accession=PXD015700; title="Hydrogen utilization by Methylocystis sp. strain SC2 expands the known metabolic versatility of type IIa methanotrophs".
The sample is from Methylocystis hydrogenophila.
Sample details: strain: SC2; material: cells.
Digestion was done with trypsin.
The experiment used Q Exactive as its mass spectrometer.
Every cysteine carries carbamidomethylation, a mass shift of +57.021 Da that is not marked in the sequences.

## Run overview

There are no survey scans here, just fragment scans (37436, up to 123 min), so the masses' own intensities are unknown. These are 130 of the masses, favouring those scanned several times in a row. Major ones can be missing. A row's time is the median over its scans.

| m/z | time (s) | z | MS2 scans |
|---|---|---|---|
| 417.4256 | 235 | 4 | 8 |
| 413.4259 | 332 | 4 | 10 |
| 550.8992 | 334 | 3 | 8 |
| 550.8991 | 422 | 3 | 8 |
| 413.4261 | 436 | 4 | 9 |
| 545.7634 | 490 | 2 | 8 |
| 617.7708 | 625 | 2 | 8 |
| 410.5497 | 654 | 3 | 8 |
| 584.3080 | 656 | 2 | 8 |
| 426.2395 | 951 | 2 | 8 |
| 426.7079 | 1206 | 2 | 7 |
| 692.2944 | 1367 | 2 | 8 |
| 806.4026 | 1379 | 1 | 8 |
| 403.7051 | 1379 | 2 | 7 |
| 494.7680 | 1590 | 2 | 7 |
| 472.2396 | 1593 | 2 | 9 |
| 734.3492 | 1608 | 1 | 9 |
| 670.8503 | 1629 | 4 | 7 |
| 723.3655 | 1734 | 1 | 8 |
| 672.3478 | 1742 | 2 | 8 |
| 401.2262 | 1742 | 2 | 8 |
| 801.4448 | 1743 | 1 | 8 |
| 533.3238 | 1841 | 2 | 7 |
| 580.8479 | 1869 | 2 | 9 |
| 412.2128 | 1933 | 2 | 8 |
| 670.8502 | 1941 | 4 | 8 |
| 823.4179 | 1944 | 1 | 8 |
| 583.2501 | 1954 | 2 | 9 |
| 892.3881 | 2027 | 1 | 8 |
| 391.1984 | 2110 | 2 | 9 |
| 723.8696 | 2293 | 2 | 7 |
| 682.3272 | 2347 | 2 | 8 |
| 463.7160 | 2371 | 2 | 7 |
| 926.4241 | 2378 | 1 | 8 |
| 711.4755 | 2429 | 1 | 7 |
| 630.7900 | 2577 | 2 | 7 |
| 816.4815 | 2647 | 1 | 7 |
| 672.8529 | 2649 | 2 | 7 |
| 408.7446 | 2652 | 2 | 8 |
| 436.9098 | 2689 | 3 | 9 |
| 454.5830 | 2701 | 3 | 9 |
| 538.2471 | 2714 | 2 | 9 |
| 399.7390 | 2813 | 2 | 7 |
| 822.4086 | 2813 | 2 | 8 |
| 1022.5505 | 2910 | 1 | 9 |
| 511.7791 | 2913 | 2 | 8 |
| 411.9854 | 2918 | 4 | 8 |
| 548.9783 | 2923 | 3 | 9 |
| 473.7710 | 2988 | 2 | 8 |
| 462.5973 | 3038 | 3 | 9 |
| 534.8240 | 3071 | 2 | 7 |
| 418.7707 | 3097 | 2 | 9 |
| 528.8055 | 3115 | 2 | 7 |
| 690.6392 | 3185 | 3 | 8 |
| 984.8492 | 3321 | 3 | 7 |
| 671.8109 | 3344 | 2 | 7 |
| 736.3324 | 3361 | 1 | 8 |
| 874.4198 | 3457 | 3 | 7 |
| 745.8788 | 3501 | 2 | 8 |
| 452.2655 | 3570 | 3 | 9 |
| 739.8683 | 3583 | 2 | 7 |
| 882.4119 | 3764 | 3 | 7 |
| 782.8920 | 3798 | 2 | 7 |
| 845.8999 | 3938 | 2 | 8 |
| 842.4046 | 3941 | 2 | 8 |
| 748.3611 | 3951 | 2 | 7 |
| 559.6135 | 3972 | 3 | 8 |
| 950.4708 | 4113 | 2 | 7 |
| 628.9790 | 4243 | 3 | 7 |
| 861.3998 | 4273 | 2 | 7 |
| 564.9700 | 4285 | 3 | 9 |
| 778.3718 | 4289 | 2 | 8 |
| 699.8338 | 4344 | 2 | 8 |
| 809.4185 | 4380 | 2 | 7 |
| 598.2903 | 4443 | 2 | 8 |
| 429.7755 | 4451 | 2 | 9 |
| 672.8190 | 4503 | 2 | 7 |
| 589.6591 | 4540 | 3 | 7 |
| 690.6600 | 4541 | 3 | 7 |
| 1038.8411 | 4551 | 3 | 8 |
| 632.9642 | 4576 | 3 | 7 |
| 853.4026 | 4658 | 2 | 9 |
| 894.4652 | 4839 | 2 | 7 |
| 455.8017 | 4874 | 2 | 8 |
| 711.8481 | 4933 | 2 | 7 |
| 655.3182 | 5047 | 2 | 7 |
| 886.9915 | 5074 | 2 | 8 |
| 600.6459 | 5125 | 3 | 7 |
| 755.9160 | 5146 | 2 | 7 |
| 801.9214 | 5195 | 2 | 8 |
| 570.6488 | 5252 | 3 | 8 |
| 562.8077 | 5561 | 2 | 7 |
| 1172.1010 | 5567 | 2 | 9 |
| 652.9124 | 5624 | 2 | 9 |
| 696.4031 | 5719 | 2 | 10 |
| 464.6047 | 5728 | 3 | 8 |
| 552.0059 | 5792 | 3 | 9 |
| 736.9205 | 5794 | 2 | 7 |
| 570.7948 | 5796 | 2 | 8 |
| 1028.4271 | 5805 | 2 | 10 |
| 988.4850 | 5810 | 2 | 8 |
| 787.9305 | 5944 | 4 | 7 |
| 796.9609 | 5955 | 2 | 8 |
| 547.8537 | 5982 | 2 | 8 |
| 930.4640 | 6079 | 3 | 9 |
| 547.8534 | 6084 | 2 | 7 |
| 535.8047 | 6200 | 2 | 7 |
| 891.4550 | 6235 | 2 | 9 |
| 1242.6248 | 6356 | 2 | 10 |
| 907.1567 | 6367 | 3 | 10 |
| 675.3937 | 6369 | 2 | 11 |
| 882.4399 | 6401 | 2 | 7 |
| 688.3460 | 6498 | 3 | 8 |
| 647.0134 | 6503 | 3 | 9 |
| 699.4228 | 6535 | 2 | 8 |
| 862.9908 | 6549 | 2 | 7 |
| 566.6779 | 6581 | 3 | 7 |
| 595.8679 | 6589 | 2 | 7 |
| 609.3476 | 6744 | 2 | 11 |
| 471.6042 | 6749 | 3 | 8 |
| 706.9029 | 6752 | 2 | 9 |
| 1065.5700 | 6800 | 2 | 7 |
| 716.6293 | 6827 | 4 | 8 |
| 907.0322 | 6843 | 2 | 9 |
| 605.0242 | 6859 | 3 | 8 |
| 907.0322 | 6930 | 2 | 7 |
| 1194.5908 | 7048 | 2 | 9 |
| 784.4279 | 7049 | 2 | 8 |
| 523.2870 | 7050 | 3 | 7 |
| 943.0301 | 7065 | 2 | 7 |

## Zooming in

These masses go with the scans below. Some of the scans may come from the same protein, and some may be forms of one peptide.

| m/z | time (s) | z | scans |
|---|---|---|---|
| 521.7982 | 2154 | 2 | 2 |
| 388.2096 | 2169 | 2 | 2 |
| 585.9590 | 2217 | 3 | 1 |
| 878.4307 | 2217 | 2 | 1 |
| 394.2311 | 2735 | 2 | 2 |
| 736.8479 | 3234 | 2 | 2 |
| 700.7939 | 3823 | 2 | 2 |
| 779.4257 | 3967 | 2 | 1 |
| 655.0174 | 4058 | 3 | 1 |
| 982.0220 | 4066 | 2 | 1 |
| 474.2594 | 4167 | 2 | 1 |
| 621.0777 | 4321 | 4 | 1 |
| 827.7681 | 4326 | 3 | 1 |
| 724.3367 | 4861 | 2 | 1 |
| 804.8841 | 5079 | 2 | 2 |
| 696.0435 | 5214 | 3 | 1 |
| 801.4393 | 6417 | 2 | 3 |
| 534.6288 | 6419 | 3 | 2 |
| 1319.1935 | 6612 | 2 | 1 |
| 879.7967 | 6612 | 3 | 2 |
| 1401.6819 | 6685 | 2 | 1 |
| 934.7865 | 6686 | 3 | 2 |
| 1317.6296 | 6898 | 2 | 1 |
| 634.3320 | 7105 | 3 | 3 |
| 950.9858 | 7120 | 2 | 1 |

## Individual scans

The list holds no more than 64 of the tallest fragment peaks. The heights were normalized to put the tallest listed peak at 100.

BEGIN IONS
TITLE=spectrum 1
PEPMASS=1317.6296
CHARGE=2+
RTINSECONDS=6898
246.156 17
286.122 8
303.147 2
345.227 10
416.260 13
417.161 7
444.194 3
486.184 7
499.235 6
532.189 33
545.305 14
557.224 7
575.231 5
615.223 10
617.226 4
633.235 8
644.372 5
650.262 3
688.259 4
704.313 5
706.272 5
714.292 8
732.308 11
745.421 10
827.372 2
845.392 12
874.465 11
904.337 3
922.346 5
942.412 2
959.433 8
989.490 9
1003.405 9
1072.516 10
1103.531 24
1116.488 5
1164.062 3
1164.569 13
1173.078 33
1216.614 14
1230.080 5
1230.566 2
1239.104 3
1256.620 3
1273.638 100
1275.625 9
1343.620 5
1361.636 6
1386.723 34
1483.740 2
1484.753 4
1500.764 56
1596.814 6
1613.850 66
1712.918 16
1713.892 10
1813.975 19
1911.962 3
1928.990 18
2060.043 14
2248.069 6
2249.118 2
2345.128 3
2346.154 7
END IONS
Best match: ASMPGMMDTVLNLGLNDETVEAVAR (0.99)
Source protein: a variant or close relative of Pyruvate, phosphate dikinase (EHO51_12050, A0A3G8M9L3, Methylocystis rosea)
What each peak is: 1273.64 (y12); 1613.85 (y15); 1500.76 (y14); 1386.72 (y13); 1173.08 (y22^2); 532.19 (int. PGMMD); 1103.53 (y10); 1813.98 (y17); 1928.99 (y18); 246.16 (y2); 1712.92 (y16); 2060.04 (y19); 1216.61 (y11); 545.31 (y5); 416.26 (y4); 1164.57 (y22-NH3^2); 874.47 (y8); 345.23 (y3); 745.42 (y7); 989.49 (y9); 1003.41 (b10-H2O); 633.24 (int. PGMMDT); 286.12 (int. MPG); 557.22 (b6-H2O); 417.16 (int. MPGM); 1361.64 (b13); 1596.81 (y15-NH3); 1343.62 (b13-H2O); 575.23 (b6); 922.35 (b9); 644.37 (y6); 706.27 (b7); 1116.49 (b11-H2O); 1230.08 (y23-NH3^2); 688.26 (b7-H2O); 1256.62 (y12-NH3); 904.34 (b9-H2O); 1164.06 (y22-H2O^2); 2345.13 (y22); 1911.96 (y18-NH3); 444.19 (b5); 1483.74 (y14-NH3)

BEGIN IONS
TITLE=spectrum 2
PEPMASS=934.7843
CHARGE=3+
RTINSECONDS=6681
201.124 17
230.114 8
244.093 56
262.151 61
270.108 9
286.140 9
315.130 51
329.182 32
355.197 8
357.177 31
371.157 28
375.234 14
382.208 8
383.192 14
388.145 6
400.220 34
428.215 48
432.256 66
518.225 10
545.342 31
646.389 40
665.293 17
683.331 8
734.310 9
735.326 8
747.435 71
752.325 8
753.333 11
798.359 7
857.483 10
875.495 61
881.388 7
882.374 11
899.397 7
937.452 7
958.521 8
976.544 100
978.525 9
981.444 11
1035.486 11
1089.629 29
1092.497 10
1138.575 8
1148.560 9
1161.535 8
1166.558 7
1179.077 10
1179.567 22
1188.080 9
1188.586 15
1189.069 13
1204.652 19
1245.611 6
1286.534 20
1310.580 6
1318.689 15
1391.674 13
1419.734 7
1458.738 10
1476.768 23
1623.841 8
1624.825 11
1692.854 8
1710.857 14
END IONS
Best match: AGDIAPSADFFSFGTNDLTQTTLGISR (0.90)
Source protein: Pyruvate, phosphate dikinase (EHO51_12050, A0A3G8M9L3, Methylocystis rosea)
What each peak is: 976.54 (y9); 747.44 (y7); 432.26 (y4); 875.50 (y8); 262.15 (y2); 244.09 (b3); 428.22 (b5); 646.39 (y6); 400.22 (a5); 329.18 (a4); 545.34 (y5); 357.18 (b4); 1089.63 (y10); 371.16 (int. PSAD); 1476.77 (y14); 1179.57 (y22-NH3^2); 1204.65 (y11); 201.12 (int. IS); 665.29 (int. PSADFF); 1318.69 (y12); 1188.59 (y22^2 13C); 375.23 (y3); 1710.86 (y16); 518.23 (int. PSADF); 1458.74 (y14-H2O); 1179.08 (y22-H2O^2); 857.48 (y8-H2O); 1092.50 (b11); 286.14 (int. GDI); 1188.08 (y22^2); 1623.84 (y15); 958.52 (y9-H2O); 230.11 (int. TQ); 683.33 (b8); 1692.85 (y16-H2O); 798.36 (b9); 1419.73 (y13); 388.15 (int. GTND)

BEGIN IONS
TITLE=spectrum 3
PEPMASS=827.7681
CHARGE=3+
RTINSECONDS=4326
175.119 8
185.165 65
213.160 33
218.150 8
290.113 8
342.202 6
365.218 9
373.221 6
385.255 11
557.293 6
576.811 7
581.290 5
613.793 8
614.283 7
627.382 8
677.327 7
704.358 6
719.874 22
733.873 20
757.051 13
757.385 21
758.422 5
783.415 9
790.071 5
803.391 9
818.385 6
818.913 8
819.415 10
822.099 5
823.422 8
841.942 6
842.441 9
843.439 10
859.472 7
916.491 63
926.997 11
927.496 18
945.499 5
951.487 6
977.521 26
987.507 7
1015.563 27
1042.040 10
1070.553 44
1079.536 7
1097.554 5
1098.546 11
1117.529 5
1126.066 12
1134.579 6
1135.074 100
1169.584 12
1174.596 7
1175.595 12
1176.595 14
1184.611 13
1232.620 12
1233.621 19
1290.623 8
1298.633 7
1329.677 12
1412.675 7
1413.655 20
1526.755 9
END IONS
Best match: LVEGETGIRPNYHVGTMIELPR (0.99)
Source protein: Pyruvate, phosphate dikinase (EHO51_12050, A0A3G8M9L3, Methylocystis rosea)
What each peak is: 1135.07 (y20^2); 185.17 (a2); 916.49 (y8); 1070.55 (y19^2); 213.16 (b2); 1015.56 (y9); 977.52 (y17^2); 757.39 (y20^3 13C); 733.87 (b13^2); 927.50 (y16^2 13C); 1184.61 (y21^2); 757.05 (y20^3); 1175.60 (y21-H2O^2); 1126.07 (y20-H2O^2); 1329.68 (b12); 927.00 (y16^2); 385.26 (y3); 1042.04 (y18^2); 783.42 (b14^2); 842.44 (y7-NH3); 175.12 (y1); 627.38 (y5); 576.81 (y10^2); 859.47 (y7); 841.94 (y14^2); 342.20 (b3); 822.10 (prec-NH3^3); 790.07 (y21^3); 758.42 (y6)

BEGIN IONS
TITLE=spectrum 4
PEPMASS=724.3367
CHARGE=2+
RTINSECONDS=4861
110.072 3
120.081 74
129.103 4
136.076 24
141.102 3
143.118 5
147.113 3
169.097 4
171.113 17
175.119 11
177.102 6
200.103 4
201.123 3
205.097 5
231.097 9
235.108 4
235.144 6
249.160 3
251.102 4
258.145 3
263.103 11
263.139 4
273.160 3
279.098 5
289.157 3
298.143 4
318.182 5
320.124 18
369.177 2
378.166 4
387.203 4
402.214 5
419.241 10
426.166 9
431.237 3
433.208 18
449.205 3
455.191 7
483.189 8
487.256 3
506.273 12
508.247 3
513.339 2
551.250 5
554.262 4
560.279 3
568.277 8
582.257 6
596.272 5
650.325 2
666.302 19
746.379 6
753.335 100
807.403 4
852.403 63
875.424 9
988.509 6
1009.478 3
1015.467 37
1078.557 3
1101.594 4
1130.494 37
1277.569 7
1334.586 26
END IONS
Best match: IGFDYVSCSPFR (0.99)
Source protein: Pyruvate, phosphate dikinase (EHO51_12050, A0A3G8M9L3, Methylocystis rosea)
What each peak is: 753.34 (y6); 120.08 (F immonium); 852.40 (y7); 1015.47 (y8); 1130.49 (y9); 1334.59 (y11); 136.08 (Y immonium); 666.30 (y5); 320.12 (int. GFD); 433.21 (b4); 171.11 (b2); 506.27 (y4); 175.12 (y1); 263.10 (int. FD); 419.24 (y3); 426.17 (int. FDY); 483.19 (int. GFDY); 568.28 (a5); 1277.57 (y10); 177.10 (int. GF-CO); 235.14 (int. YV-CO); 596.27 (b5); 143.12 (a2); 279.10 (int. DY); 205.10 (int. GF); 318.18 (b3); 402.21 (y3-NH3); 251.10 (int. DY-CO); 263.14 (int. YV); 378.17 (int. DYV); 235.11 (int. FD-CO)
Likely also present: GAAFLLESVEGGAAR, 2+, precursor 724.38. Ions: 200.10 (b3); 431.24 (y5); 560.28 (y6); 746.38 (y8); 875.42 (y9); 988.51 (y10); 1101.59 (y11)

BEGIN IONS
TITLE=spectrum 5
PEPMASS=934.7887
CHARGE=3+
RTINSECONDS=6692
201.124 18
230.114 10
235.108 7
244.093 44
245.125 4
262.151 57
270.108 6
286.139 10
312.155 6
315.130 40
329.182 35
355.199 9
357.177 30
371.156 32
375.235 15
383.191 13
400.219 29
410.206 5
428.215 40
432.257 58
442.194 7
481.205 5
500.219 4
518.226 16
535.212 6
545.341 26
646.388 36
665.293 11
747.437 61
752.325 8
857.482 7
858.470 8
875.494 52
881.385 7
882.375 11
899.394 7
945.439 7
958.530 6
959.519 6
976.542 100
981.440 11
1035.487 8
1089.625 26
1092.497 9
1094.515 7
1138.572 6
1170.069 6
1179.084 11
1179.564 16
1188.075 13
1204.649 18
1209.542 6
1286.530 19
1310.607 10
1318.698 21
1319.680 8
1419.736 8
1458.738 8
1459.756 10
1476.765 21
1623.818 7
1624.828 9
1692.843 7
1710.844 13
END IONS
The same precursor as scan 2 and at about the same time. Recurring here: that scan's y8, y9, y10, y11, y12, y13, y14 and y22^2.
Best match: AGDIAPSADFFSFGTNDLTQTTLGISR (0.99)
Source protein: Pyruvate, phosphate dikinase (EHO51_12050, A0A3G8M9L3, Methylocystis rosea)
What each peak is: 976.54 (y9); 747.44 (y7); 432.26 (y4); 262.15 (y2); 875.49 (y8); 244.09 (b3); 428.22 (b5); 646.39 (y6); 329.18 (a4); 371.16 (int. PSAD); 357.18 (b4); 400.22 (a5); 545.34 (y5); 1089.63 (y10); 1476.77 (y14); 1318.70 (y12); 201.12 (int. IS); 1204.65 (y11); 1179.56 (y22-NH3^2); 518.23 (int. PSADF); 375.24 (y3); 1188.08 (y22^2); 665.29 (int. PSADFF); 1179.08 (y22-H2O^2); 230.11 (int. TQ); 286.14 (int. GDI); 1092.50 (b11); 1419.74 (y13); 858.47 (y8-NH3); 235.11 (int. FS); 945.44 (b10); 1692.84 (y16-H2O); 857.48 (y8-H2O); 958.53 (y9-H2O); 959.52 (y9-NH3); 481.21 (int. ADFF); 410.21 (b5-H2O); 245.13 (y2-NH3)

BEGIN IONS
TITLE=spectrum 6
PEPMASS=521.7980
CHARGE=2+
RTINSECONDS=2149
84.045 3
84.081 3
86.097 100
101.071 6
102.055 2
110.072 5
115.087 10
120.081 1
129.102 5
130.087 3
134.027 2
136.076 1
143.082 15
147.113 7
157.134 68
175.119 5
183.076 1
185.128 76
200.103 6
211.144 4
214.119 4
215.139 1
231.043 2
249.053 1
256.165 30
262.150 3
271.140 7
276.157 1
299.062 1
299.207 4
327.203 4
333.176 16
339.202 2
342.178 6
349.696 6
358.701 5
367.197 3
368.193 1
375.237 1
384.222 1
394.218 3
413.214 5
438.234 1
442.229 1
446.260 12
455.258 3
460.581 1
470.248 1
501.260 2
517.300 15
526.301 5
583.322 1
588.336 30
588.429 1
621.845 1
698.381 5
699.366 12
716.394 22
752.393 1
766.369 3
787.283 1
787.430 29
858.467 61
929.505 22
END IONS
Best match: LAAAQAALGEK (0.99)
Source protein: Pyruvate, phosphate dikinase (EHO51_12050, A0A3G8M9L3, Methylocystis rosea)
What each peak is: 86.10 (L/I immonium); 185.13 (b2); 157.13 (a2); 858.47 (y9); 256.17 (b3); 588.34 (y6); 787.43 (y8); 716.39 (y7); 929.51 (y10); 333.18 (y3); 143.08 (int. AA); 517.30 (y5); 446.26 (y4); 699.37 (y7-NH3); 115.09 (int. AA-CO); 147.11 (y1); 271.14 (int. AAQ); 349.70 (y7-H2O^2); 200.10 (int. AQ); 342.18 (int. AAAQ); 101.07 (Q immonium); 129.10 (y1-H2O); 358.70 (y7^2); 526.30 (b6); 698.38 (y7-H2O); 327.20 (b4); 299.21 (a4); 214.12 (int. AAA); 84.05 (E-H2O immonium); 84.08 (K-NH3 immonium); 130.09 (y1-NH3); 394.22 (y8^2); 455.26 (b5); 102.06 (E immonium); 276.16 (y2); 438.23 (b5-NH3); 384.22 (int. QAAL)

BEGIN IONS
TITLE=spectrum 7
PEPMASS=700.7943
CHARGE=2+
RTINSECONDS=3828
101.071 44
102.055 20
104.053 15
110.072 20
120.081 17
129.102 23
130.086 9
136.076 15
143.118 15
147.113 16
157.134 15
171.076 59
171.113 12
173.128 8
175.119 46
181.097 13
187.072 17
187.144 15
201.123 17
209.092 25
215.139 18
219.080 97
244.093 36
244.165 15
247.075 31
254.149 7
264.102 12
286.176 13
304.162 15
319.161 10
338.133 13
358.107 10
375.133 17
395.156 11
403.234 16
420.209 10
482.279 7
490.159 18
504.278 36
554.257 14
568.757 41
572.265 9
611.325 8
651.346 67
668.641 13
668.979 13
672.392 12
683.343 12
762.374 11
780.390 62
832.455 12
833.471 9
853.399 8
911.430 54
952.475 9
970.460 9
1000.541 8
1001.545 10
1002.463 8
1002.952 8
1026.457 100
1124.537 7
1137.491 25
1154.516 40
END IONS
Best match: DMQDMEFTVER (0.99)
Source protein: Pyruvate, phosphate dikinase (EHO51_12050, A0A3G8M9L3, Methylocystis rosea)
What each peak is: 1026.46 (y8); 219.08 (a2); 651.35 (y5); 780.39 (y6); 911.43 (y7); 175.12 (y1); 101.07 (Q immonium); 568.76 (y9-H2O^2); 1154.52 (y9); 504.28 (y4); 244.09 (int. QD); 247.08 (b2); 1137.49 (y9-NH3); 102.06 (E immonium); 490.16 (b4); 375.13 (b3); 201.12 (int. TV); 120.08 (F immonium); 403.23 (y3); 104.05 (M immonium); 304.16 (y2); 762.37 (y6-H2O); 358.11 (b3-NH3); 173.13 (int. TV-CO)

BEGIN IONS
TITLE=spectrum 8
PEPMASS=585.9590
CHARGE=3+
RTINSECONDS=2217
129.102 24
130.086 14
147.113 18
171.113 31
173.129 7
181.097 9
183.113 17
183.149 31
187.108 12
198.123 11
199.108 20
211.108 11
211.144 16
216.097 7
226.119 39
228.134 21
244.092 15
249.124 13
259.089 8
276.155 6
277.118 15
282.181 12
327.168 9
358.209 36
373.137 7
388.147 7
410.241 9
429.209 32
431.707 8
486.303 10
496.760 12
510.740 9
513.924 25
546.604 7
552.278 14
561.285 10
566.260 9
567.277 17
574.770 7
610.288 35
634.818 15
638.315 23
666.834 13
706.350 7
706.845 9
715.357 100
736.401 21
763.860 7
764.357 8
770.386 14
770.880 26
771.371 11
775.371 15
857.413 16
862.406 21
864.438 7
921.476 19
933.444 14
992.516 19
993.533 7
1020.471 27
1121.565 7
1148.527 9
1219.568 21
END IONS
Best match: TPQPIAQSASHASGFEK (0.99)
Source protein: Pyruvate, phosphate dikinase (EHO51_12050, A0A3G8M9L3, Methylocystis rosea)
What each peak is: 715.36 (y14^2); 226.12 (int. PQ); 610.29 (y12^2); 183.15 (int. PI-CO); 171.11 (a2); 1020.47 (y10); 770.88 (y15-NH3^2); 129.10 (y1-H2O); 638.32 (y6); 1219.57 (y12); 862.41 (y8); 736.40 (b7); 199.11 (b2); 147.11 (y1); 567.28 (y5); 211.14 (int. PI); 277.12 (int. FE); 775.37 (y7); 552.28 (y16^3); 130.09 (y1-NH3); 770.39 (y15-H2O^2); 933.44 (y9); 666.83 (y13^2); 249.12 (int. FE-CO); 282.18 (int. PIA); 198.12 (int. PQ-CO); 706.85 (y14-NH3^2); 566.26 (y11-NH3^2); 1148.53 (y11); 410.24 (int. QPIA); 510.74 (y10^2); 181.10 (b2-H2O); 327.17 (b3); 431.71 (y8^2); 574.77 (y11^2); 706.35 (y14-H2O^2); 216.10 (int. QS); 276.16 (y2)

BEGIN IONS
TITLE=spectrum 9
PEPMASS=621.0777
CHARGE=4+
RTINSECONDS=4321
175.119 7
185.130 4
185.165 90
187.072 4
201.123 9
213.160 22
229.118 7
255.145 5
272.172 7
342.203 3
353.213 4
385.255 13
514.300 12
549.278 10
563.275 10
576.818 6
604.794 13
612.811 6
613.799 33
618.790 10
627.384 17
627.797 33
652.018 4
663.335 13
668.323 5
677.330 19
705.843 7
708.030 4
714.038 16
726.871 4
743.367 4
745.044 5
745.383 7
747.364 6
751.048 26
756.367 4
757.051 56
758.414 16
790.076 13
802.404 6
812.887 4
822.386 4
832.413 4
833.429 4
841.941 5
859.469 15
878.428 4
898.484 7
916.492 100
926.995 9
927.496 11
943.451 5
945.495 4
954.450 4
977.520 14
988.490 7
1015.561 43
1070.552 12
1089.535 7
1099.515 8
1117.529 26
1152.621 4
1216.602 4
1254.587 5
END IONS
Same neutral mass as scan 3, at another charge and at about the same time. The peaks in common include that scan's y9, y10^2, y14^2, y16^2, y17^2, y19^2, y20^3 and y21^3.
Best match: LVEGETGIRPNYHVGTMIELPR (0.99)
Source protein: Pyruvate, phosphate dikinase (EHO51_12050, A0A3G8M9L3, Methylocystis rosea)
What each peak is: 916.49 (y8); 185.17 (a2); 757.05 (y20^3); 1015.56 (y9); 213.16 (b2); 627.38 (y5); 714.04 (y19^3); 859.47 (y7); 977.52 (y17^2); 790.08 (y21^3); 385.26 (y3); 514.30 (y4); 1070.55 (y19^2); 927.50 (y16^2 13C); 201.12 (int. VE-CO); 927.00 (y16^2); 175.12 (y1); 272.17 (y2); 898.48 (y15^2); 229.12 (int. VE); 576.82 (y10^2); 255.15 (y2-NH3); 841.94 (y14^2); 668.32 (b7-H2O); 652.02 (y17^3); 187.07 (int. EG); 1152.62 (y10); 833.43 (y14-NH3^2); 342.20 (b3)

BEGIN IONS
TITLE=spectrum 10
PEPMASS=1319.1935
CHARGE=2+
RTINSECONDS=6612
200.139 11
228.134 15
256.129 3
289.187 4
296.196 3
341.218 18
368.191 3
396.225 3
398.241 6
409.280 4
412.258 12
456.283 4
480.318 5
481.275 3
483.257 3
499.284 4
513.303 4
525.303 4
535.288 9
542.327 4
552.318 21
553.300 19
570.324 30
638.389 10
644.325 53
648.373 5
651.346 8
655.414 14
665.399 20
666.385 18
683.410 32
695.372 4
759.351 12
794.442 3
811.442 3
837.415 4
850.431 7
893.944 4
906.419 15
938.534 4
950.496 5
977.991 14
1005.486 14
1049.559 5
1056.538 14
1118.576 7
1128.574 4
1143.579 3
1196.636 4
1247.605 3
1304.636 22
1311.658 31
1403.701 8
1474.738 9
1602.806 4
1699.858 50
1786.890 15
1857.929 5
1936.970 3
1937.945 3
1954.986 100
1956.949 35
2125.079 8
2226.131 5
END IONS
Best match: NILATGLPASPGAAVGEIVFDPEEAAK (0.99)
Source protein: Pyruvate, phosphate dikinase (EHO51_12050, A0A3G8M9L3, Methylocystis rosea)
What each peak is: 1954.99 (y20); 644.33 (y6); 1699.86 (y17); 683.41 (b7); 570.32 (b6); 1304.64 (y12); 552.32 (b6-H2O); 665.40 (b7-H2O); 553.30 (b6-NH3); 341.22 (b3); 666.39 (b7-NH3); 228.13 (b2); 1786.89 (y18); 906.42 (y8); 1005.49 (y9); 977.99 (y20^2); 655.41 (a7); 759.35 (y7); 412.26 (b4); 200.14 (a2); 1474.74 (y14); 1403.70 (y13); 2125.08 (y22); 850.43 (y17^2); 1118.58 (y10); 2226.13 (y23); 1857.93 (y19); 1196.64 (y25-H2O^2); 938.53 (b10); 1602.81 (y16); 542.33 (a6); 513.30 (b5); 289.19 (y3); 893.94 (y18^2); 396.23 (int. PGAAV); 1247.61 (y11); 1937.95 (y20-NH3); 256.13 (int. PAS); 1936.97 (y20-H2O)

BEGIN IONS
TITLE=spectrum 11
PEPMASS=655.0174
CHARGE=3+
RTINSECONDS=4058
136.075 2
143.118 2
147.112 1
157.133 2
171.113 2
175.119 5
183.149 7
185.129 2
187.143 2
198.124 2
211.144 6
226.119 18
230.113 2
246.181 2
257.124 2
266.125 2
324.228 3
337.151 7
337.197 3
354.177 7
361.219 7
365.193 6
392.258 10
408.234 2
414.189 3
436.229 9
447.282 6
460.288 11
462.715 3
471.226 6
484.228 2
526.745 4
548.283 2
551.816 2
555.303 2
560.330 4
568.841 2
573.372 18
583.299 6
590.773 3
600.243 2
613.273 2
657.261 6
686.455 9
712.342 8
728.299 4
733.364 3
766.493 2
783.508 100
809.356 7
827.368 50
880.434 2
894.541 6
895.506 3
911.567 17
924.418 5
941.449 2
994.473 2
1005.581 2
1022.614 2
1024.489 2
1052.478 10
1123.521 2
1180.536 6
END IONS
Best match: VAGHAFEDPQQPLLVSVR (0.99)
Source protein: Pyruvate, phosphate dikinase (EHO51_12050, A0A3G8M9L3, Methylocystis rosea)
What each peak is: 783.51 (y7); 827.37 (b8); 573.37 (y5); 226.12 (int. PQ); 911.57 (y8); 460.29 (y4); 1052.48 (b10); 392.26 (y7^2); 436.23 (b5); 686.46 (y6); 712.34 (b7); 354.18 (int. PQQ); 361.22 (y3); 183.15 (int. PL-CO); 809.36 (b8-H2O); 583.30 (b6); 894.54 (y8-NH3); 1180.54 (b11); 447.28 (y8-H2O^2); 211.14 (int. PL); 365.19 (b4); 175.12 (y1); 924.42 (b9); 526.75 (b10^2); 560.33 (y10-NH3^2); 590.77 (b11^2); 414.19 (b8^2); 337.20 (a4); 462.72 (b9^2); 324.23 (int. PLL); 408.23 (a5); 143.12 (a2); 266.13 (int. AGH); 171.11 (b2); 198.12 (int. PQ-CO); 568.84 (y10^2); 1024.49 (a10); 257.12 (int. QQ); 555.30 (a6)

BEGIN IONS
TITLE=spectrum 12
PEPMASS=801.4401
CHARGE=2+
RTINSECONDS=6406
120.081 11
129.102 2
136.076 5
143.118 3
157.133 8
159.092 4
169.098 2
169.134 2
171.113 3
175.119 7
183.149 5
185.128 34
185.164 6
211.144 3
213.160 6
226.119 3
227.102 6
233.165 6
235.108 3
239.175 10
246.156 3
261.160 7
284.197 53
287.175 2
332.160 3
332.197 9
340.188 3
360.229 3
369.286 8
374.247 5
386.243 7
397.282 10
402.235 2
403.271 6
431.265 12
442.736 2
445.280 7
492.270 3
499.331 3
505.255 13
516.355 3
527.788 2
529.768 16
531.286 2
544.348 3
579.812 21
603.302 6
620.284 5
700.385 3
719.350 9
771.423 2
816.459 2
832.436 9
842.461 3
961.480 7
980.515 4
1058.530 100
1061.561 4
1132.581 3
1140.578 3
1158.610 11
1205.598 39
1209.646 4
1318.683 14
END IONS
Best match: LAVIFPEIVDMQAR (0.99)
Source protein: Pyruvate, phosphate dikinase (EHO51_12050, A0A3G8M9L3, Methylocystis rosea)
What each peak is: 1058.53 (y9); 284.20 (b3); 1205.60 (y10); 185.13 (b2); 529.77 (y9^2); 1318.68 (y11); 505.26 (y4); 431.27 (int. AVIF); 120.08 (F immonium); 397.28 (b4); 832.44 (y7); 719.35 (y6); 369.29 (a4); 157.13 (a2); 961.48 (y8); 261.16 (int. IF); 175.12 (y1); 213.16 (int. VI); 185.16 (int. VI-CO); 603.30 (y10^2); 227.10 (int. PE); 233.17 (int. IF-CO); 620.28 (y5); 516.36 (a5); 171.11 (int. AV); 246.16 (y2); 143.12 (int. AV-CO); 544.35 (b5); 360.23 (int. VIF); 340.19 (int. PEI)

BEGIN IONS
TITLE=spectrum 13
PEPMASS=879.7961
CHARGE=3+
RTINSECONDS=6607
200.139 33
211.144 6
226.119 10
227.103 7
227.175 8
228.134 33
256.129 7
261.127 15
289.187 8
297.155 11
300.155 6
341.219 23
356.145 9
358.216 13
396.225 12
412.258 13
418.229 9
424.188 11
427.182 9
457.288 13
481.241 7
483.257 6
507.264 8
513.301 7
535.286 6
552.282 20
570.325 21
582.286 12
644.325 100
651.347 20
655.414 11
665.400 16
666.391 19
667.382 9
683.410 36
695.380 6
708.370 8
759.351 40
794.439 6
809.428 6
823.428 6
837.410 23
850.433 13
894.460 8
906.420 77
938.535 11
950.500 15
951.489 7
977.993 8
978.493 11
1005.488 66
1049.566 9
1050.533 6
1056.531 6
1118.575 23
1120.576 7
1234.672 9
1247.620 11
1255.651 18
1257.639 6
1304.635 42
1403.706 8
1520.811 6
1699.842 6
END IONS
The same neutral mass as scan 10, in a different charge state and at about the same time. The peaks in common include scan 10's y9, y10, y11, y12, y13, y17, y17^2 and y20^2.
Best match: NILATGLPASPGAAVGEIVFDPEEAAK (0.99)
Source protein: Pyruvate, phosphate dikinase (EHO51_12050, A0A3G8M9L3, Methylocystis rosea)
What each peak is: 644.33 (y6); 906.42 (y8); 1005.49 (y9); 1304.64 (y12); 759.35 (y7); 683.41 (b7); 200.14 (a2); 228.13 (b2); 341.22 (b3); 1118.58 (y10); 570.33 (b6); 665.40 (b7-H2O); 412.26 (b4); 850.43 (y17^2); 396.23 (int. PGAAV); 297.16 (int. PGAA); 978.49 (y20^2 13C); 1247.62 (y11); 655.41 (a7); 938.54 (b10); 226.12 (int. PGA); 1234.67 (b14); 427.18 (int. PEEA); 356.15 (int. PEE); 418.23 (y4); 227.18 (int. IL); 1403.71 (y13); 289.19 (y3); 977.99 (y20^2); 513.30 (b5); 256.13 (int. PAS); 227.10 (int. PE); 481.24 (int. PASPGA); 1699.84 (y17); 300.16 (int. GEI); 211.14 (int. LP)

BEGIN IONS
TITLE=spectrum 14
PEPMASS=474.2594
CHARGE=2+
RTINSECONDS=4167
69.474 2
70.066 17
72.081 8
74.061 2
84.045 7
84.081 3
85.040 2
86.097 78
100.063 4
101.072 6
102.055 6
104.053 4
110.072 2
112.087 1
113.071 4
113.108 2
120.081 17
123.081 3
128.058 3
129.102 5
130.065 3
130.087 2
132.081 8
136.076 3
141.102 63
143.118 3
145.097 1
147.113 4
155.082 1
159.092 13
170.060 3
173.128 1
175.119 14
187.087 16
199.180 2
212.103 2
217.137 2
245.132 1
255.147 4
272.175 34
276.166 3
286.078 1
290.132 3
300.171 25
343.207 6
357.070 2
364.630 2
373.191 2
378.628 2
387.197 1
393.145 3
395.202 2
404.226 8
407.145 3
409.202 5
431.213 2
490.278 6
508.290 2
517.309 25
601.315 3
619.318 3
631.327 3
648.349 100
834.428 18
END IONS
Best match: LWMLQTR (0.99)
Source protein: Pyruvate, phosphate dikinase (EHO51_12050, A0A3G8M9L3, Methylocystis rosea)
What each peak is: 648.35 (y5); 86.10 (L/I immonium); 272.18 (a2); 300.17 (b2); 517.31 (y4); 834.43 (y6); 175.12 (y1); 159.09 (W immonium); 404.23 (y3); 84.05 (Q-NH3 immonium); 101.07 (Q immonium); 409.20 (y6-NH3^2); 104.05 (M immonium); 631.33 (y5-NH3); 276.17 (y2); 74.06 (T immonium); 431.21 (b3); 217.14 (int. ML-CO); 373.19 (int. MLQ); 112.09 (R-NH3 immonium); 387.20 (y3-NH3); 245.13 (int. ML)

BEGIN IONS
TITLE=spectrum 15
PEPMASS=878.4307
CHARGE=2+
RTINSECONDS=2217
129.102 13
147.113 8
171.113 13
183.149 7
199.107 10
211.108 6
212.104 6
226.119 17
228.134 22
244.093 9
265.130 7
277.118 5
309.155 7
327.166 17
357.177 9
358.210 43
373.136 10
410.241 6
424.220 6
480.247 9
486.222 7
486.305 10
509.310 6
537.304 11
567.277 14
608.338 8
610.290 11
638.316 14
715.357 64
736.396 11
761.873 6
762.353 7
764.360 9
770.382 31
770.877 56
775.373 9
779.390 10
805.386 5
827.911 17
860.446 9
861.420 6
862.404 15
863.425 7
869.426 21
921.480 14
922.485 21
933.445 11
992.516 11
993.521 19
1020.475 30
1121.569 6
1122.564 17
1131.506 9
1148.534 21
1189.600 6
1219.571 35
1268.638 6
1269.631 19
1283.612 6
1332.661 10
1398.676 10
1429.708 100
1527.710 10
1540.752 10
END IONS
Same neutral mass as scan 8, in a different charge state and at about the same time. The peaks in common include that scan's y7, y8, y9, y10, y11, y12, y12^2 and y14^2.
Best match: TPQPIAQSASHASGFEK (0.90)
Source protein: Pyruvate, phosphate dikinase (EHO51_12050, A0A3G8M9L3, Methylocystis rosea)
What each peak is: 1429.71 (y14); 715.36 (y14^2); 770.88 (y15-NH3^2); 1219.57 (y12); 770.38 (y15-H2O^2); 1020.48 (y10); 1148.53 (y11); 869.43 (prec-H2O^2); 827.91 (y16^2); 327.17 (b3); 226.12 (int. PQ); 862.40 (y8); 567.28 (y5); 638.32 (y6); 171.11 (a2); 129.10 (y1-H2O); 610.29 (y12^2); 736.40 (b7); 537.30 (b5); 933.45 (y9); 199.11 (b2); 1540.75 (y15-NH3); 1332.66 (y13); 779.39 (y15^2); 1131.51 (y11-NH3); 480.25 (y4); 775.37 (y7); 147.11 (y1); 608.34 (b6); 309.16 (b3-H2O); 509.31 (a5); 424.22 (b4); 410.24 (int. QPIA); 1189.60 (b12); 277.12 (int. FE); 805.39 (b16^2)

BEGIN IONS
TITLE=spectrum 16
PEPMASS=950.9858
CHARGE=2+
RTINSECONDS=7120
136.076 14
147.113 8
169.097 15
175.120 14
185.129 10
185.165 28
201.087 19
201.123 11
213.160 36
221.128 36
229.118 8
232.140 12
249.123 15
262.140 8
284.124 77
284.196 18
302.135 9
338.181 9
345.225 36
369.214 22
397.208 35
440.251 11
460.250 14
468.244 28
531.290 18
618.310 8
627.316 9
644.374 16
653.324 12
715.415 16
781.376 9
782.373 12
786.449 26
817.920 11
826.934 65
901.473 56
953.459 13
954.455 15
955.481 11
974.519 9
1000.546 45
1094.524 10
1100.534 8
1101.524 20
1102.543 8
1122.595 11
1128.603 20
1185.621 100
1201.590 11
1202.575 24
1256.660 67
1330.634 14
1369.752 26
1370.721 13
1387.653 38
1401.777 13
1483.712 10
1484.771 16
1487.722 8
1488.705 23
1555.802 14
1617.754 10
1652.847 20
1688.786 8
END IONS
Best match: TFPADLAGQVDAALADIGR (0.90)
Source protein: Pyruvate, phosphate dikinase (EHO51_12050, A0A3G8M9L3, Methylocystis rosea)
What each peak is: 1185.62 (y12); 284.12 (int. PAD); 1256.66 (y13); 826.93 (y17^2); 901.47 (y9); 1000.55 (y10); 221.13 (a2); 345.23 (y3); 397.21 (int. PADL); 468.24 (int. PADLA); 786.45 (y8); 1369.75 (y14); 1128.60 (y11); 1652.85 (y17); 531.29 (y5); 715.42 (y7); 644.37 (y6); 1484.77 (y15); 169.10 (int. PA); 249.12 (b2); 460.25 (y4); 175.12 (y1); 1555.80 (y16); 232.14 (y2); 817.92 (y17-H2O^2); 201.12 (int. DL-CO); 185.13 (int. LA); 627.32 (b6-H2O); 229.12 (int. DL)

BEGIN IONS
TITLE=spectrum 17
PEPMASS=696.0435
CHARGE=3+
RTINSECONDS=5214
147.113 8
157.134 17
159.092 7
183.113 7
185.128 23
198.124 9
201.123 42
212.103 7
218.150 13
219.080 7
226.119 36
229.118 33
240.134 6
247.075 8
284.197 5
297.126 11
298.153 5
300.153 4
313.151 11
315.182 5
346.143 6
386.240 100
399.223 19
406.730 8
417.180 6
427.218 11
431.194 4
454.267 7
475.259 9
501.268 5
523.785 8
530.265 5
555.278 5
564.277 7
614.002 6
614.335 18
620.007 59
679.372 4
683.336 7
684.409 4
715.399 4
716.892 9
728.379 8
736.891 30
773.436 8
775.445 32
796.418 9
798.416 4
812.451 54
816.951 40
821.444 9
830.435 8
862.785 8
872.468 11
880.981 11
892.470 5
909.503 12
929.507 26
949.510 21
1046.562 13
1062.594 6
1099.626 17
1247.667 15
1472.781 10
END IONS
Best match: VEPQSLEQLLHPTIDPAAK (0.99)
Source protein: Pyruvate, phosphate dikinase (EHO51_12050, A0A3G8M9L3, Methylocystis rosea)
What each peak is: 386.24 (y4); 620.01 (y17^3); 812.45 (y8); 201.12 (a2); 816.95 (y15^2); 226.12 (int. PQ); 229.12 (b2); 736.89 (b13^2); 929.51 (y17^2); 949.51 (y9); 218.15 (y2); 313.15 (int. PQS); 872.47 (y16-NH3^2); 880.98 (y16^2); 427.22 (int. PTID); 1472.78 (b13); 716.89 (y13^2); 475.26 (y9^2); 198.12 (int. PQ-CO); 147.11 (y1); 406.73 (y8^2); 728.38 (b13-NH3^2); 773.44 (y14^2); 683.34 (int. PQSLEQ); 1062.59 (y10); 240.13 (int. PAA); 501.27 (y5); 555.28 (int. PQSLE); 715.40 (y7)

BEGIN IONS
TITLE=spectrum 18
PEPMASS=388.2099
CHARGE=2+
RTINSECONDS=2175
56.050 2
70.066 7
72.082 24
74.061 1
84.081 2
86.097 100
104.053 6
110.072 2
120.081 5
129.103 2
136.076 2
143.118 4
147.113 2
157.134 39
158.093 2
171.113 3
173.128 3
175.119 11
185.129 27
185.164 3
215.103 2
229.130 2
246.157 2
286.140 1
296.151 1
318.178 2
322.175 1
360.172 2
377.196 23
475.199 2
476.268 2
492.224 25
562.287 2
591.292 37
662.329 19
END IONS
Best match: LAVDMAR (0.99)
Source protein: Pyruvate, phosphate dikinase (EHO51_12050, A0A3G8M9L3, Methylocystis rosea)
What each peak is: 86.10 (L/I immonium); 157.13 (a2); 591.29 (y5); 185.13 (b2); 492.22 (y4); 72.08 (V immonium); 377.20 (y3); 662.33 (y6); 175.12 (y1); 104.05 (M immonium); 143.12 (int. AV-CO); 171.11 (int. AV); 229.13 (y2-NH3); 215.10 (int. VD); 246.16 (y2); 360.17 (y3-NH3); 475.20 (y4-NH3); 158.09 (y1-NH3); 296.15 (y5^2); 286.14 (int. AVD)

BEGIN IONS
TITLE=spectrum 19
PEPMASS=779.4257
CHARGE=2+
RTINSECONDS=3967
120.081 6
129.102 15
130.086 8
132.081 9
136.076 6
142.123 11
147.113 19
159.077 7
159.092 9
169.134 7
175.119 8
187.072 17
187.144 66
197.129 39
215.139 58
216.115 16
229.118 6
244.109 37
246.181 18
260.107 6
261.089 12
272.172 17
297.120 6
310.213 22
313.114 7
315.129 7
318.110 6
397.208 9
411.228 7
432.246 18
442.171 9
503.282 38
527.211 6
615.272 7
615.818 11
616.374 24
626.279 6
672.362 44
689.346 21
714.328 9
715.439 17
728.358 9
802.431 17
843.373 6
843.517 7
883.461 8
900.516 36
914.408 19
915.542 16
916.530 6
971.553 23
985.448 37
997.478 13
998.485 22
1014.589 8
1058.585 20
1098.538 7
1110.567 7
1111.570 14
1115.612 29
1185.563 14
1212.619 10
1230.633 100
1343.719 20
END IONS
Best match: ITIDGSAGQVIAGEVK (0.99)
Source protein: Pyruvate, phosphate dikinase (EHO51_12050, A0A3G8M9L3, Methylocystis rosea)
What each peak is: 1230.63 (y13); 187.14 (a2); 215.14 (b2); 672.36 (y14^2); 197.13 (b2-H2O); 503.28 (y5); 900.52 (y9); 1115.61 (y12); 971.55 (y10); 310.21 (b3-H2O); 1343.72 (y14); 1058.59 (y11); 147.11 (y1); 432.25 (y4); 246.18 (y2); 715.44 (y7); 187.07 (int. GE); 129.10 (y1-H2O); 615.82 (y13^2); 1212.62 (y13-H2O); 130.09 (y1-NH3); 159.08 (int. SA); 229.12 (int. ID)

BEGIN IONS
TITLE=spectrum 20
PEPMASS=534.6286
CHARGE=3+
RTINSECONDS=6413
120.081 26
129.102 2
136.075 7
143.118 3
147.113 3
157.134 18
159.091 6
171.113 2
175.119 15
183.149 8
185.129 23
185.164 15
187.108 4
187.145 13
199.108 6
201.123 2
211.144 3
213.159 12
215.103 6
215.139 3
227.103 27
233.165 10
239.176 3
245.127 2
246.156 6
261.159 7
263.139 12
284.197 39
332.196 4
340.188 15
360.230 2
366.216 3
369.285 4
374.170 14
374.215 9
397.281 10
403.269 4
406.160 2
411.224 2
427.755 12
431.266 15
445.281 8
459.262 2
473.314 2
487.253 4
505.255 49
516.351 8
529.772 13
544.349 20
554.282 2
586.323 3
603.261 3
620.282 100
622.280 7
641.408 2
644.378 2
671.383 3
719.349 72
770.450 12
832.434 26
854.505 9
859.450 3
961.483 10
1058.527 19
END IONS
The same neutral mass as scan 12, in a different charge state and at about the same time. Shared peaks include that scan's y2, y4, y5, y6, y7, y8, y9 and y9^2.
Best match: LAVIFPEIVDMQAR (0.99)
Source protein: Pyruvate, phosphate dikinase (EHO51_12050, A0A3G8M9L3, Methylocystis rosea)
What each peak is: 620.28 (y5); 719.35 (y6); 505.26 (y4); 284.20 (b3); 227.10 (int. PE); 832.43 (y7); 120.08 (F immonium); 185.13 (b2); 544.35 (b5); 1058.53 (y9); 157.13 (a2); 431.27 (int. AVIF); 185.16 (int. VI-CO); 175.12 (y1); 340.19 (int. PEI); 374.17 (int. FPE); 529.77 (y9^2); 770.45 (b7); 213.16 (int. VI); 961.48 (y8); 233.17 (int. IF-CO); 397.28 (b4); 374.22 (y3); 516.35 (a5); 261.16 (int. IF); 246.16 (y2); 199.11 (int. PE-CO); 215.10 (int. VD); 487.25 (int. IFPE); 187.11 (int. VD-CO); 369.29 (a4); 143.12 (int. AV-CO); 603.26 (y5-NH3); 360.23 (int. VIF); 171.11 (int. AV); 554.28 (int. PEIVD); 245.13 (int. FP); 641.41 (b6)

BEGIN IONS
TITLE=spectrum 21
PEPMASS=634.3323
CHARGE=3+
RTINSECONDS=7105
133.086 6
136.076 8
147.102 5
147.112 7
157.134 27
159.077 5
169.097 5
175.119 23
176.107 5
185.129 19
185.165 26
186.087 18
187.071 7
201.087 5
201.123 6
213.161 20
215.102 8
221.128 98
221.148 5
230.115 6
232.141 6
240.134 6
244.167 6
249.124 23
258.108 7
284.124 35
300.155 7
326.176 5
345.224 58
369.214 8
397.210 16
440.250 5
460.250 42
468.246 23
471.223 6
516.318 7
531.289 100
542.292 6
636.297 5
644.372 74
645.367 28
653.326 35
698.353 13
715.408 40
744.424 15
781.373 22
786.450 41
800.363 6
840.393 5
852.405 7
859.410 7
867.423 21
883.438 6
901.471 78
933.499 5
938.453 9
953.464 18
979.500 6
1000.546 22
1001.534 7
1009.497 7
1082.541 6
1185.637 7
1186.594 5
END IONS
The same neutral mass as scan 16, in a different charge state and at about the same time. Recurring here: scan 16's y4, y5, y6, y7, y8, y9, y10 and y12.
Best match: TFPADLAGQVDAALADIGR (0.99)
Source protein: Pyruvate, phosphate dikinase (EHO51_12050, A0A3G8M9L3, Methylocystis rosea)
What each peak is: 531.29 (y5); 221.13 (a2); 901.47 (y9); 644.37 (y6); 345.22 (y3); 460.25 (y4); 786.45 (y8); 715.41 (y7); 284.12 (int. PAD); 157.13 (int. LA-CO); 175.12 (y1); 468.25 (int. PADLA); 249.12 (b2); 1000.55 (y10); 185.13 (int. LA); 186.09 (int. GQ); 397.21 (int. PADL); 698.35 (b7-H2O); 215.10 (int. VD); 258.11 (int. DAA); 300.16 (int. ADL); 1185.64 (y12); 187.07 (int. AD); 232.14 (y2); 883.44 (b9-H2O); 1186.59 (b12); 159.08 (int. AD-CO); 169.10 (int. PA)

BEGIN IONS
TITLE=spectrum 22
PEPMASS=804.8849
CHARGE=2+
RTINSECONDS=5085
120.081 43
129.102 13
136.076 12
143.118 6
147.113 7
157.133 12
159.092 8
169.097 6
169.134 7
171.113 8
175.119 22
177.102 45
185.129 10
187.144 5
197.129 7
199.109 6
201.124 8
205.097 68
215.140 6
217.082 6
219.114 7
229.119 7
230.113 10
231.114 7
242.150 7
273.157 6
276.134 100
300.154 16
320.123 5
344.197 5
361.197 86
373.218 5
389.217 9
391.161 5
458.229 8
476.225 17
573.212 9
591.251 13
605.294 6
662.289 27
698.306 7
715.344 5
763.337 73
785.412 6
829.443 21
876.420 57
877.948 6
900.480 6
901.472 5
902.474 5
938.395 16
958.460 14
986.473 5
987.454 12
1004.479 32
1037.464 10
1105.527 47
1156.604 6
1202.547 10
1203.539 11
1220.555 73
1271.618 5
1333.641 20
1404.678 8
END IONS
Best match: GFALDTQLTADDWR (0.99)
Source protein: Pyruvate, phosphate dikinase (EHO51_12050, A0A3G8M9L3, Methylocystis rosea)
What each peak is: 276.13 (b3); 361.20 (y2); 763.34 (y6); 1220.56 (y10); 205.10 (b2); 876.42 (y7); 1105.53 (y9); 177.10 (a2); 120.08 (F immonium); 1004.48 (y8); 662.29 (y5); 175.12 (y1); 1333.64 (y11); 476.23 (y3); 300.15 (int. ALD); 591.25 (y4); 157.13 (int. AL-CO); 987.45 (y8-NH3); 185.13 (int. AL); 1202.55 (y10-H2O); 230.11 (int. TQ); 389.22 (b4); 201.12 (int. LD-CO); 159.09 (W immonium); 1404.68 (y12); 229.12 (int. LD); 197.13 (int. LT-H2O); 219.11 (int. FA); 242.15 (int. QL); 215.14 (int. LT); 217.08 (int. DT); 605.29 (b6); 986.47 (y8-H2O); 715.34 (b7-H2O); 187.14 (int. LT-CO)

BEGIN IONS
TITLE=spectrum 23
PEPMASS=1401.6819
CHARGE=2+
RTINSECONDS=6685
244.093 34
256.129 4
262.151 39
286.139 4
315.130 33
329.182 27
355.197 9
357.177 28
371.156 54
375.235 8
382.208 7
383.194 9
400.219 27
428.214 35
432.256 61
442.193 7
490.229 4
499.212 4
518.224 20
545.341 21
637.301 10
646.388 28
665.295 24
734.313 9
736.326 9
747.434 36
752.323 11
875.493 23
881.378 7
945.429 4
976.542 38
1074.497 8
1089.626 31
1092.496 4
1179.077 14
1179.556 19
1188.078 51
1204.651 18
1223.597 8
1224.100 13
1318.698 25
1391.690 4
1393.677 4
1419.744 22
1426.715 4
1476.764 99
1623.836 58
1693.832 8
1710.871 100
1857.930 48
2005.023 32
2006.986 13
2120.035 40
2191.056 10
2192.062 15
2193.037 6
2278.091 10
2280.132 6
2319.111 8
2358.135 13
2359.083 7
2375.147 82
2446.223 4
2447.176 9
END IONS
Same neutral mass as scan 5, in a different charge state and at about the same time. Shared peaks include scan 5's y8, y9, y10, y11, y12, y13, y14 and y22^2.
Best match: AGDIAPSADFFSFGTNDLTQTTLGISR (0.99)
Source protein: Pyruvate, phosphate dikinase (EHO51_12050, A0A3G8M9L3, Methylocystis rosea)
What each peak is: 1710.87 (y16); 1476.76 (y14); 2375.15 (y22); 432.26 (y4); 1623.84 (y15); 371.16 (int. PSAD); 1188.08 (y22^2); 1857.93 (y17); 2120.04 (y19); 262.15 (y2); 976.54 (y9); 747.43 (y7); 428.21 (b5); 244.09 (b3); 1089.63 (y10); 357.18 (b4); 646.39 (y6); 329.18 (a4); 400.22 (a5); 1318.70 (y12); 665.30 (int. PSADFF); 875.49 (y8); 1419.74 (y13); 545.34 (y5); 518.22 (int. PSADF); 1179.56 (y22-NH3^2); 1204.65 (y11); 2192.06 (y20 13C); 1179.08 (y22-H2O^2); 1224.10 (y23^2 13C); 2358.14 (y22-NH3); 2191.06 (y20); 2278.09 (y21); 375.24 (y3); 1074.50 (b11-H2O); 1223.60 (y23^2); 1693.83 (y16-NH3); 256.13 (int. APS); 945.43 (b10); 1092.50 (b11); 286.14 (int. GDI)

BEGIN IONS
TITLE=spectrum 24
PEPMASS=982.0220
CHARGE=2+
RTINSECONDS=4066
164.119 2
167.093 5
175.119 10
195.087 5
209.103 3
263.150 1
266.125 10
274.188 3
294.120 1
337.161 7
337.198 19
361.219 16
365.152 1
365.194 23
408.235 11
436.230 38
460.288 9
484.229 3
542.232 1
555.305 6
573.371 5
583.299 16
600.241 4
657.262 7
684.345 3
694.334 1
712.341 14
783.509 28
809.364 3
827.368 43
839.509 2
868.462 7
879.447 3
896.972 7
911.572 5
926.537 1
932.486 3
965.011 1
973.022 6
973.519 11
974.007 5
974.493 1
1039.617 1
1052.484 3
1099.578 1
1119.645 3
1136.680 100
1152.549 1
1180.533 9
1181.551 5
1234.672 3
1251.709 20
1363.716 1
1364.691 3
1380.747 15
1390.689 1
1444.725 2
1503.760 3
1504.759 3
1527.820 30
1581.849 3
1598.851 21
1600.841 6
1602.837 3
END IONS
The same neutral mass as scan 11, at another charge and at about the same time. Shared peaks include scan 11's b10, b11, y1, y3, y4, y5, y7 and y8.
Best match: VAGHAFEDPQQPLLVSVR (0.99)
Source protein: Pyruvate, phosphate dikinase (EHO51_12050, A0A3G8M9L3, Methylocystis rosea)
What each peak is: 1136.68 (y10); 827.37 (b8); 436.23 (b5); 1527.82 (y13); 783.51 (y7); 365.19 (b4); 1598.85 (y14); 1251.71 (y11); 337.20 (a4); 583.30 (b6); 361.22 (y3); 1380.75 (y12); 712.34 (b7); 408.24 (a5); 973.52 (prec-NH3^2); 175.12 (y1); 266.13 (int. AGH); 460.29 (y4); 1180.53 (b11); 868.46 (y15^2); 337.16 (int. AGHA); 896.97 (y16^2); 555.31 (a6); 973.02 (prec-H2O^2); 167.09 (int. GH-CO); 911.57 (y8); 573.37 (y5); 195.09 (int. GH); 932.49 (y17^2); 1052.48 (b10); 1602.84 (b15); 209.10 (int. HA); 1504.76 (b14 13C); 274.19 (y2); 684.35 (a7); 1234.67 (y11-NH3); 1119.65 (y10-NH3); 1503.76 (b14); 809.36 (b8-H2O); 1039.62 (y9); 1152.55 (a11); 694.33 (b7-H2O); 1363.72 (y12-NH3)

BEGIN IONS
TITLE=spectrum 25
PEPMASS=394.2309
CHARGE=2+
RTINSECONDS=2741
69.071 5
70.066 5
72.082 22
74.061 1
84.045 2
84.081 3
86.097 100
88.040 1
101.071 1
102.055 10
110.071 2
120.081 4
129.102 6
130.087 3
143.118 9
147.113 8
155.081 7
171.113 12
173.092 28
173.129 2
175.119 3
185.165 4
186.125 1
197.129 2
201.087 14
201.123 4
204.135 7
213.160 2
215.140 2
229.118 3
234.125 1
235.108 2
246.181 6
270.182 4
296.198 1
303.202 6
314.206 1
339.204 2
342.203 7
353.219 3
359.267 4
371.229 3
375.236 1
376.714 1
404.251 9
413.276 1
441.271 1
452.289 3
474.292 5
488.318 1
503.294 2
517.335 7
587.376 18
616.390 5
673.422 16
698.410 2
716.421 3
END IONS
Best match: AELDLVK (0.99)
Source protein: Pyruvate, phosphate dikinase (EHO51_12050, A0A3G8M9L3, Methylocystis rosea)
What each peak is: 86.10 (L/I immonium); 173.09 (a2); 72.08 (V immonium); 587.38 (y5); 201.09 (b2); 102.06 (E immonium); 147.11 (y1); 342.20 (int. LDL); 246.18 (y2); 129.10 (y1-H2O); 474.29 (y4); 185.17 (int. LV-CO); 359.27 (y3); 201.12 (int. LD-CO); 130.09 (y1-NH3); 84.08 (K-NH3 immonium); 229.12 (int. LD); 716.42 (y6); 84.05 (E-H2O immonium); 213.16 (int. LV); 698.41 (y6-H2O); 441.27 (int. LDLV); 88.04 (D immonium)
Likely also present: IGVITVGK, 2+, precursor 393.76. Ions: 171.11 (b2); 204.14 (y2); 270.18 (b3); 303.20 (y3); 404.25 (y4); 517.34 (y5); 673.42 (y7)

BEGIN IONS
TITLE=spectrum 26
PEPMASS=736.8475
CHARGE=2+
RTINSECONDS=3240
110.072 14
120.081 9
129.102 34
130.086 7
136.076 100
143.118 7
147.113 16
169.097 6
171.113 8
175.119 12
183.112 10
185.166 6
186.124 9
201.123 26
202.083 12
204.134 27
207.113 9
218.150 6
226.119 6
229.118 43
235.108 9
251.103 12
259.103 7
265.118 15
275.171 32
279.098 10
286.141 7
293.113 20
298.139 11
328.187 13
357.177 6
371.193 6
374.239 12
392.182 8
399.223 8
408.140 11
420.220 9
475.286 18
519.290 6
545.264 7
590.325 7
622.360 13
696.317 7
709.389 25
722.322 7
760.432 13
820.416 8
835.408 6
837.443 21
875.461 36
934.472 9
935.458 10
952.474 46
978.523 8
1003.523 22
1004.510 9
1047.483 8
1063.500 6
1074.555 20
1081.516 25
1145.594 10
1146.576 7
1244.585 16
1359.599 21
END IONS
Best match: IDYEDQSFTVAGK (0.99)
Source protein: Pyruvate, phosphate dikinase (EHO51_12050, A0A3G8M9L3, Methylocystis rosea)
What each peak is: 136.08 (Y immonium); 952.47 (y9); 229.12 (b2); 129.10 (y1-H2O); 275.17 (y3); 204.13 (y2); 201.12 (a2); 709.39 (y7); 1081.52 (y10); 837.44 (y8); 1359.60 (y12); 293.11 (int. YE); 475.29 (y5); 147.11 (y1); 1244.59 (y11); 265.12 (int. YE-CO); 622.36 (y6); 251.10 (int. DY-CO); 374.24 (y4); 408.14 (int. DYE); 279.10 (int. DY); 235.11 (int. SF); 186.12 (y2-H2O); 120.08 (F immonium); 207.11 (int. SF-CO); 820.42 (y8-NH3); 392.18 (b3); 171.11 (int. VA); 143.12 (int. VA-CO); 130.09 (y1-NH3); 1063.50 (y10-H2O)

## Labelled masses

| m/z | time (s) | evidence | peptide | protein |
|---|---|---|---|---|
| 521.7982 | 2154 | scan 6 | LAAAQAALGEK | Pyruvate, phosphate dikinase (A0A3G8M9L3) |
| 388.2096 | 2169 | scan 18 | LAVDMAR | Pyruvate, phosphate dikinase (A0A3G8M9L3) |
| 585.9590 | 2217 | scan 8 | TPQPIAQSASHASGFEK | Pyruvate, phosphate dikinase (A0A3G8M9L3) |
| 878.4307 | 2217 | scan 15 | TPQPIAQSASHASGFEK | Pyruvate, phosphate dikinase (A0A3G8M9L3) |
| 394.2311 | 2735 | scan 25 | AELDLVK | Pyruvate, phosphate dikinase (A0A3G8M9L3) |
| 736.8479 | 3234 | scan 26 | IDYEDQSFTVAGK | Pyruvate, phosphate dikinase (A0A3G8M9L3) |
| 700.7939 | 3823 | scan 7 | DMQDMEFTVER | Pyruvate, phosphate dikinase (A0A3G8M9L3) |
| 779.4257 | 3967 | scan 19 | ITIDGSAGQVIAGEVK | Pyruvate, phosphate dikinase (A0A3G8M9L3) |
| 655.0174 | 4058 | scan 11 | VAGHAFEDPQQPLLVSVR | Pyruvate, phosphate dikinase (A0A3G8M9L3) |
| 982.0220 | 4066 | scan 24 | VAGHAFEDPQQPLLVSVR | Pyruvate, phosphate dikinase (A0A3G8M9L3) |
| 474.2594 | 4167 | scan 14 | LWMLQTR | Pyruvate, phosphate dikinase (A0A3G8M9L3) |
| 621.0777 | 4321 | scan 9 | LVEGETGIRPNYHVGTMIELPR | Pyruvate, phosphate dikinase (A0A3G8M9L3) |
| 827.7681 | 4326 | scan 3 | LVEGETGIRPNYHVGTMIELPR | Pyruvate, phosphate dikinase (A0A3G8M9L3) |
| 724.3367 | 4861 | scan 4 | IGFDYVSCSPFR | Pyruvate, phosphate dikinase (A0A3G8M9L3) |
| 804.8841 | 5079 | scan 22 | GFALDTQLTADDWR | Pyruvate, phosphate dikinase (A0A3G8M9L3) |
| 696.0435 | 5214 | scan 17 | VEPQSLEQLLHPTIDPAAK | Pyruvate, phosphate dikinase (A0A3G8M9L3) |
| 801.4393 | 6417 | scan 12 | LAVIFPEIVDMQAR | Pyruvate, phosphate dikinase (A0A3G8M9L3) |
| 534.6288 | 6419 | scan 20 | LAVIFPEIVDMQAR | Pyruvate, phosphate dikinase (A0A3G8M9L3) |
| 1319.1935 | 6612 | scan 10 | NILATGLPASPGAAVGEIVFDPEEAAK | Pyruvate, phosphate dikinase (A0A3G8M9L3) |
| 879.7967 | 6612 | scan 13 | NILATGLPASPGAAVGEIVFDPEEAAK | Pyruvate, phosphate dikinase (A0A3G8M9L3) |
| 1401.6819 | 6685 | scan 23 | AGDIAPSADFFSFGTNDLTQTTLGISR | Pyruvate, phosphate dikinase (A0A3G8M9L3) |
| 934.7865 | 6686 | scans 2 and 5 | AGDIAPSADFFSFGTNDLTQTTLGISR | Pyruvate, phosphate dikinase (A0A3G8M9L3) |
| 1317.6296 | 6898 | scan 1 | ASMPGMMDTVLNLGLNDETVEAVAR | a variant or close relative of Pyruvate, phosphate dikinase (A0A3G8M9L3) |
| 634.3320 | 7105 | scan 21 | TFPADLAGQVDAALADIGR | Pyruvate, phosphate dikinase (A0A3G8M9L3) |
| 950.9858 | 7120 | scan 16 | TFPADLAGQVDAALADIGR | Pyruvate, phosphate dikinase (A0A3G8M9L3) |

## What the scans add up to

- Scans 1, 2, 3, 4, 5, 6, 7, 8, 9, 10, 11, 12, 13, 14, 15, 16, 17, 18, 19, 20, 21, 22, 23, 24, 25 and 26: 18 peptides of Pyruvate, phosphate dikinase (EHO51_12050, A0A3G8M9L3, Methylocystis rosea) or of its close relatives.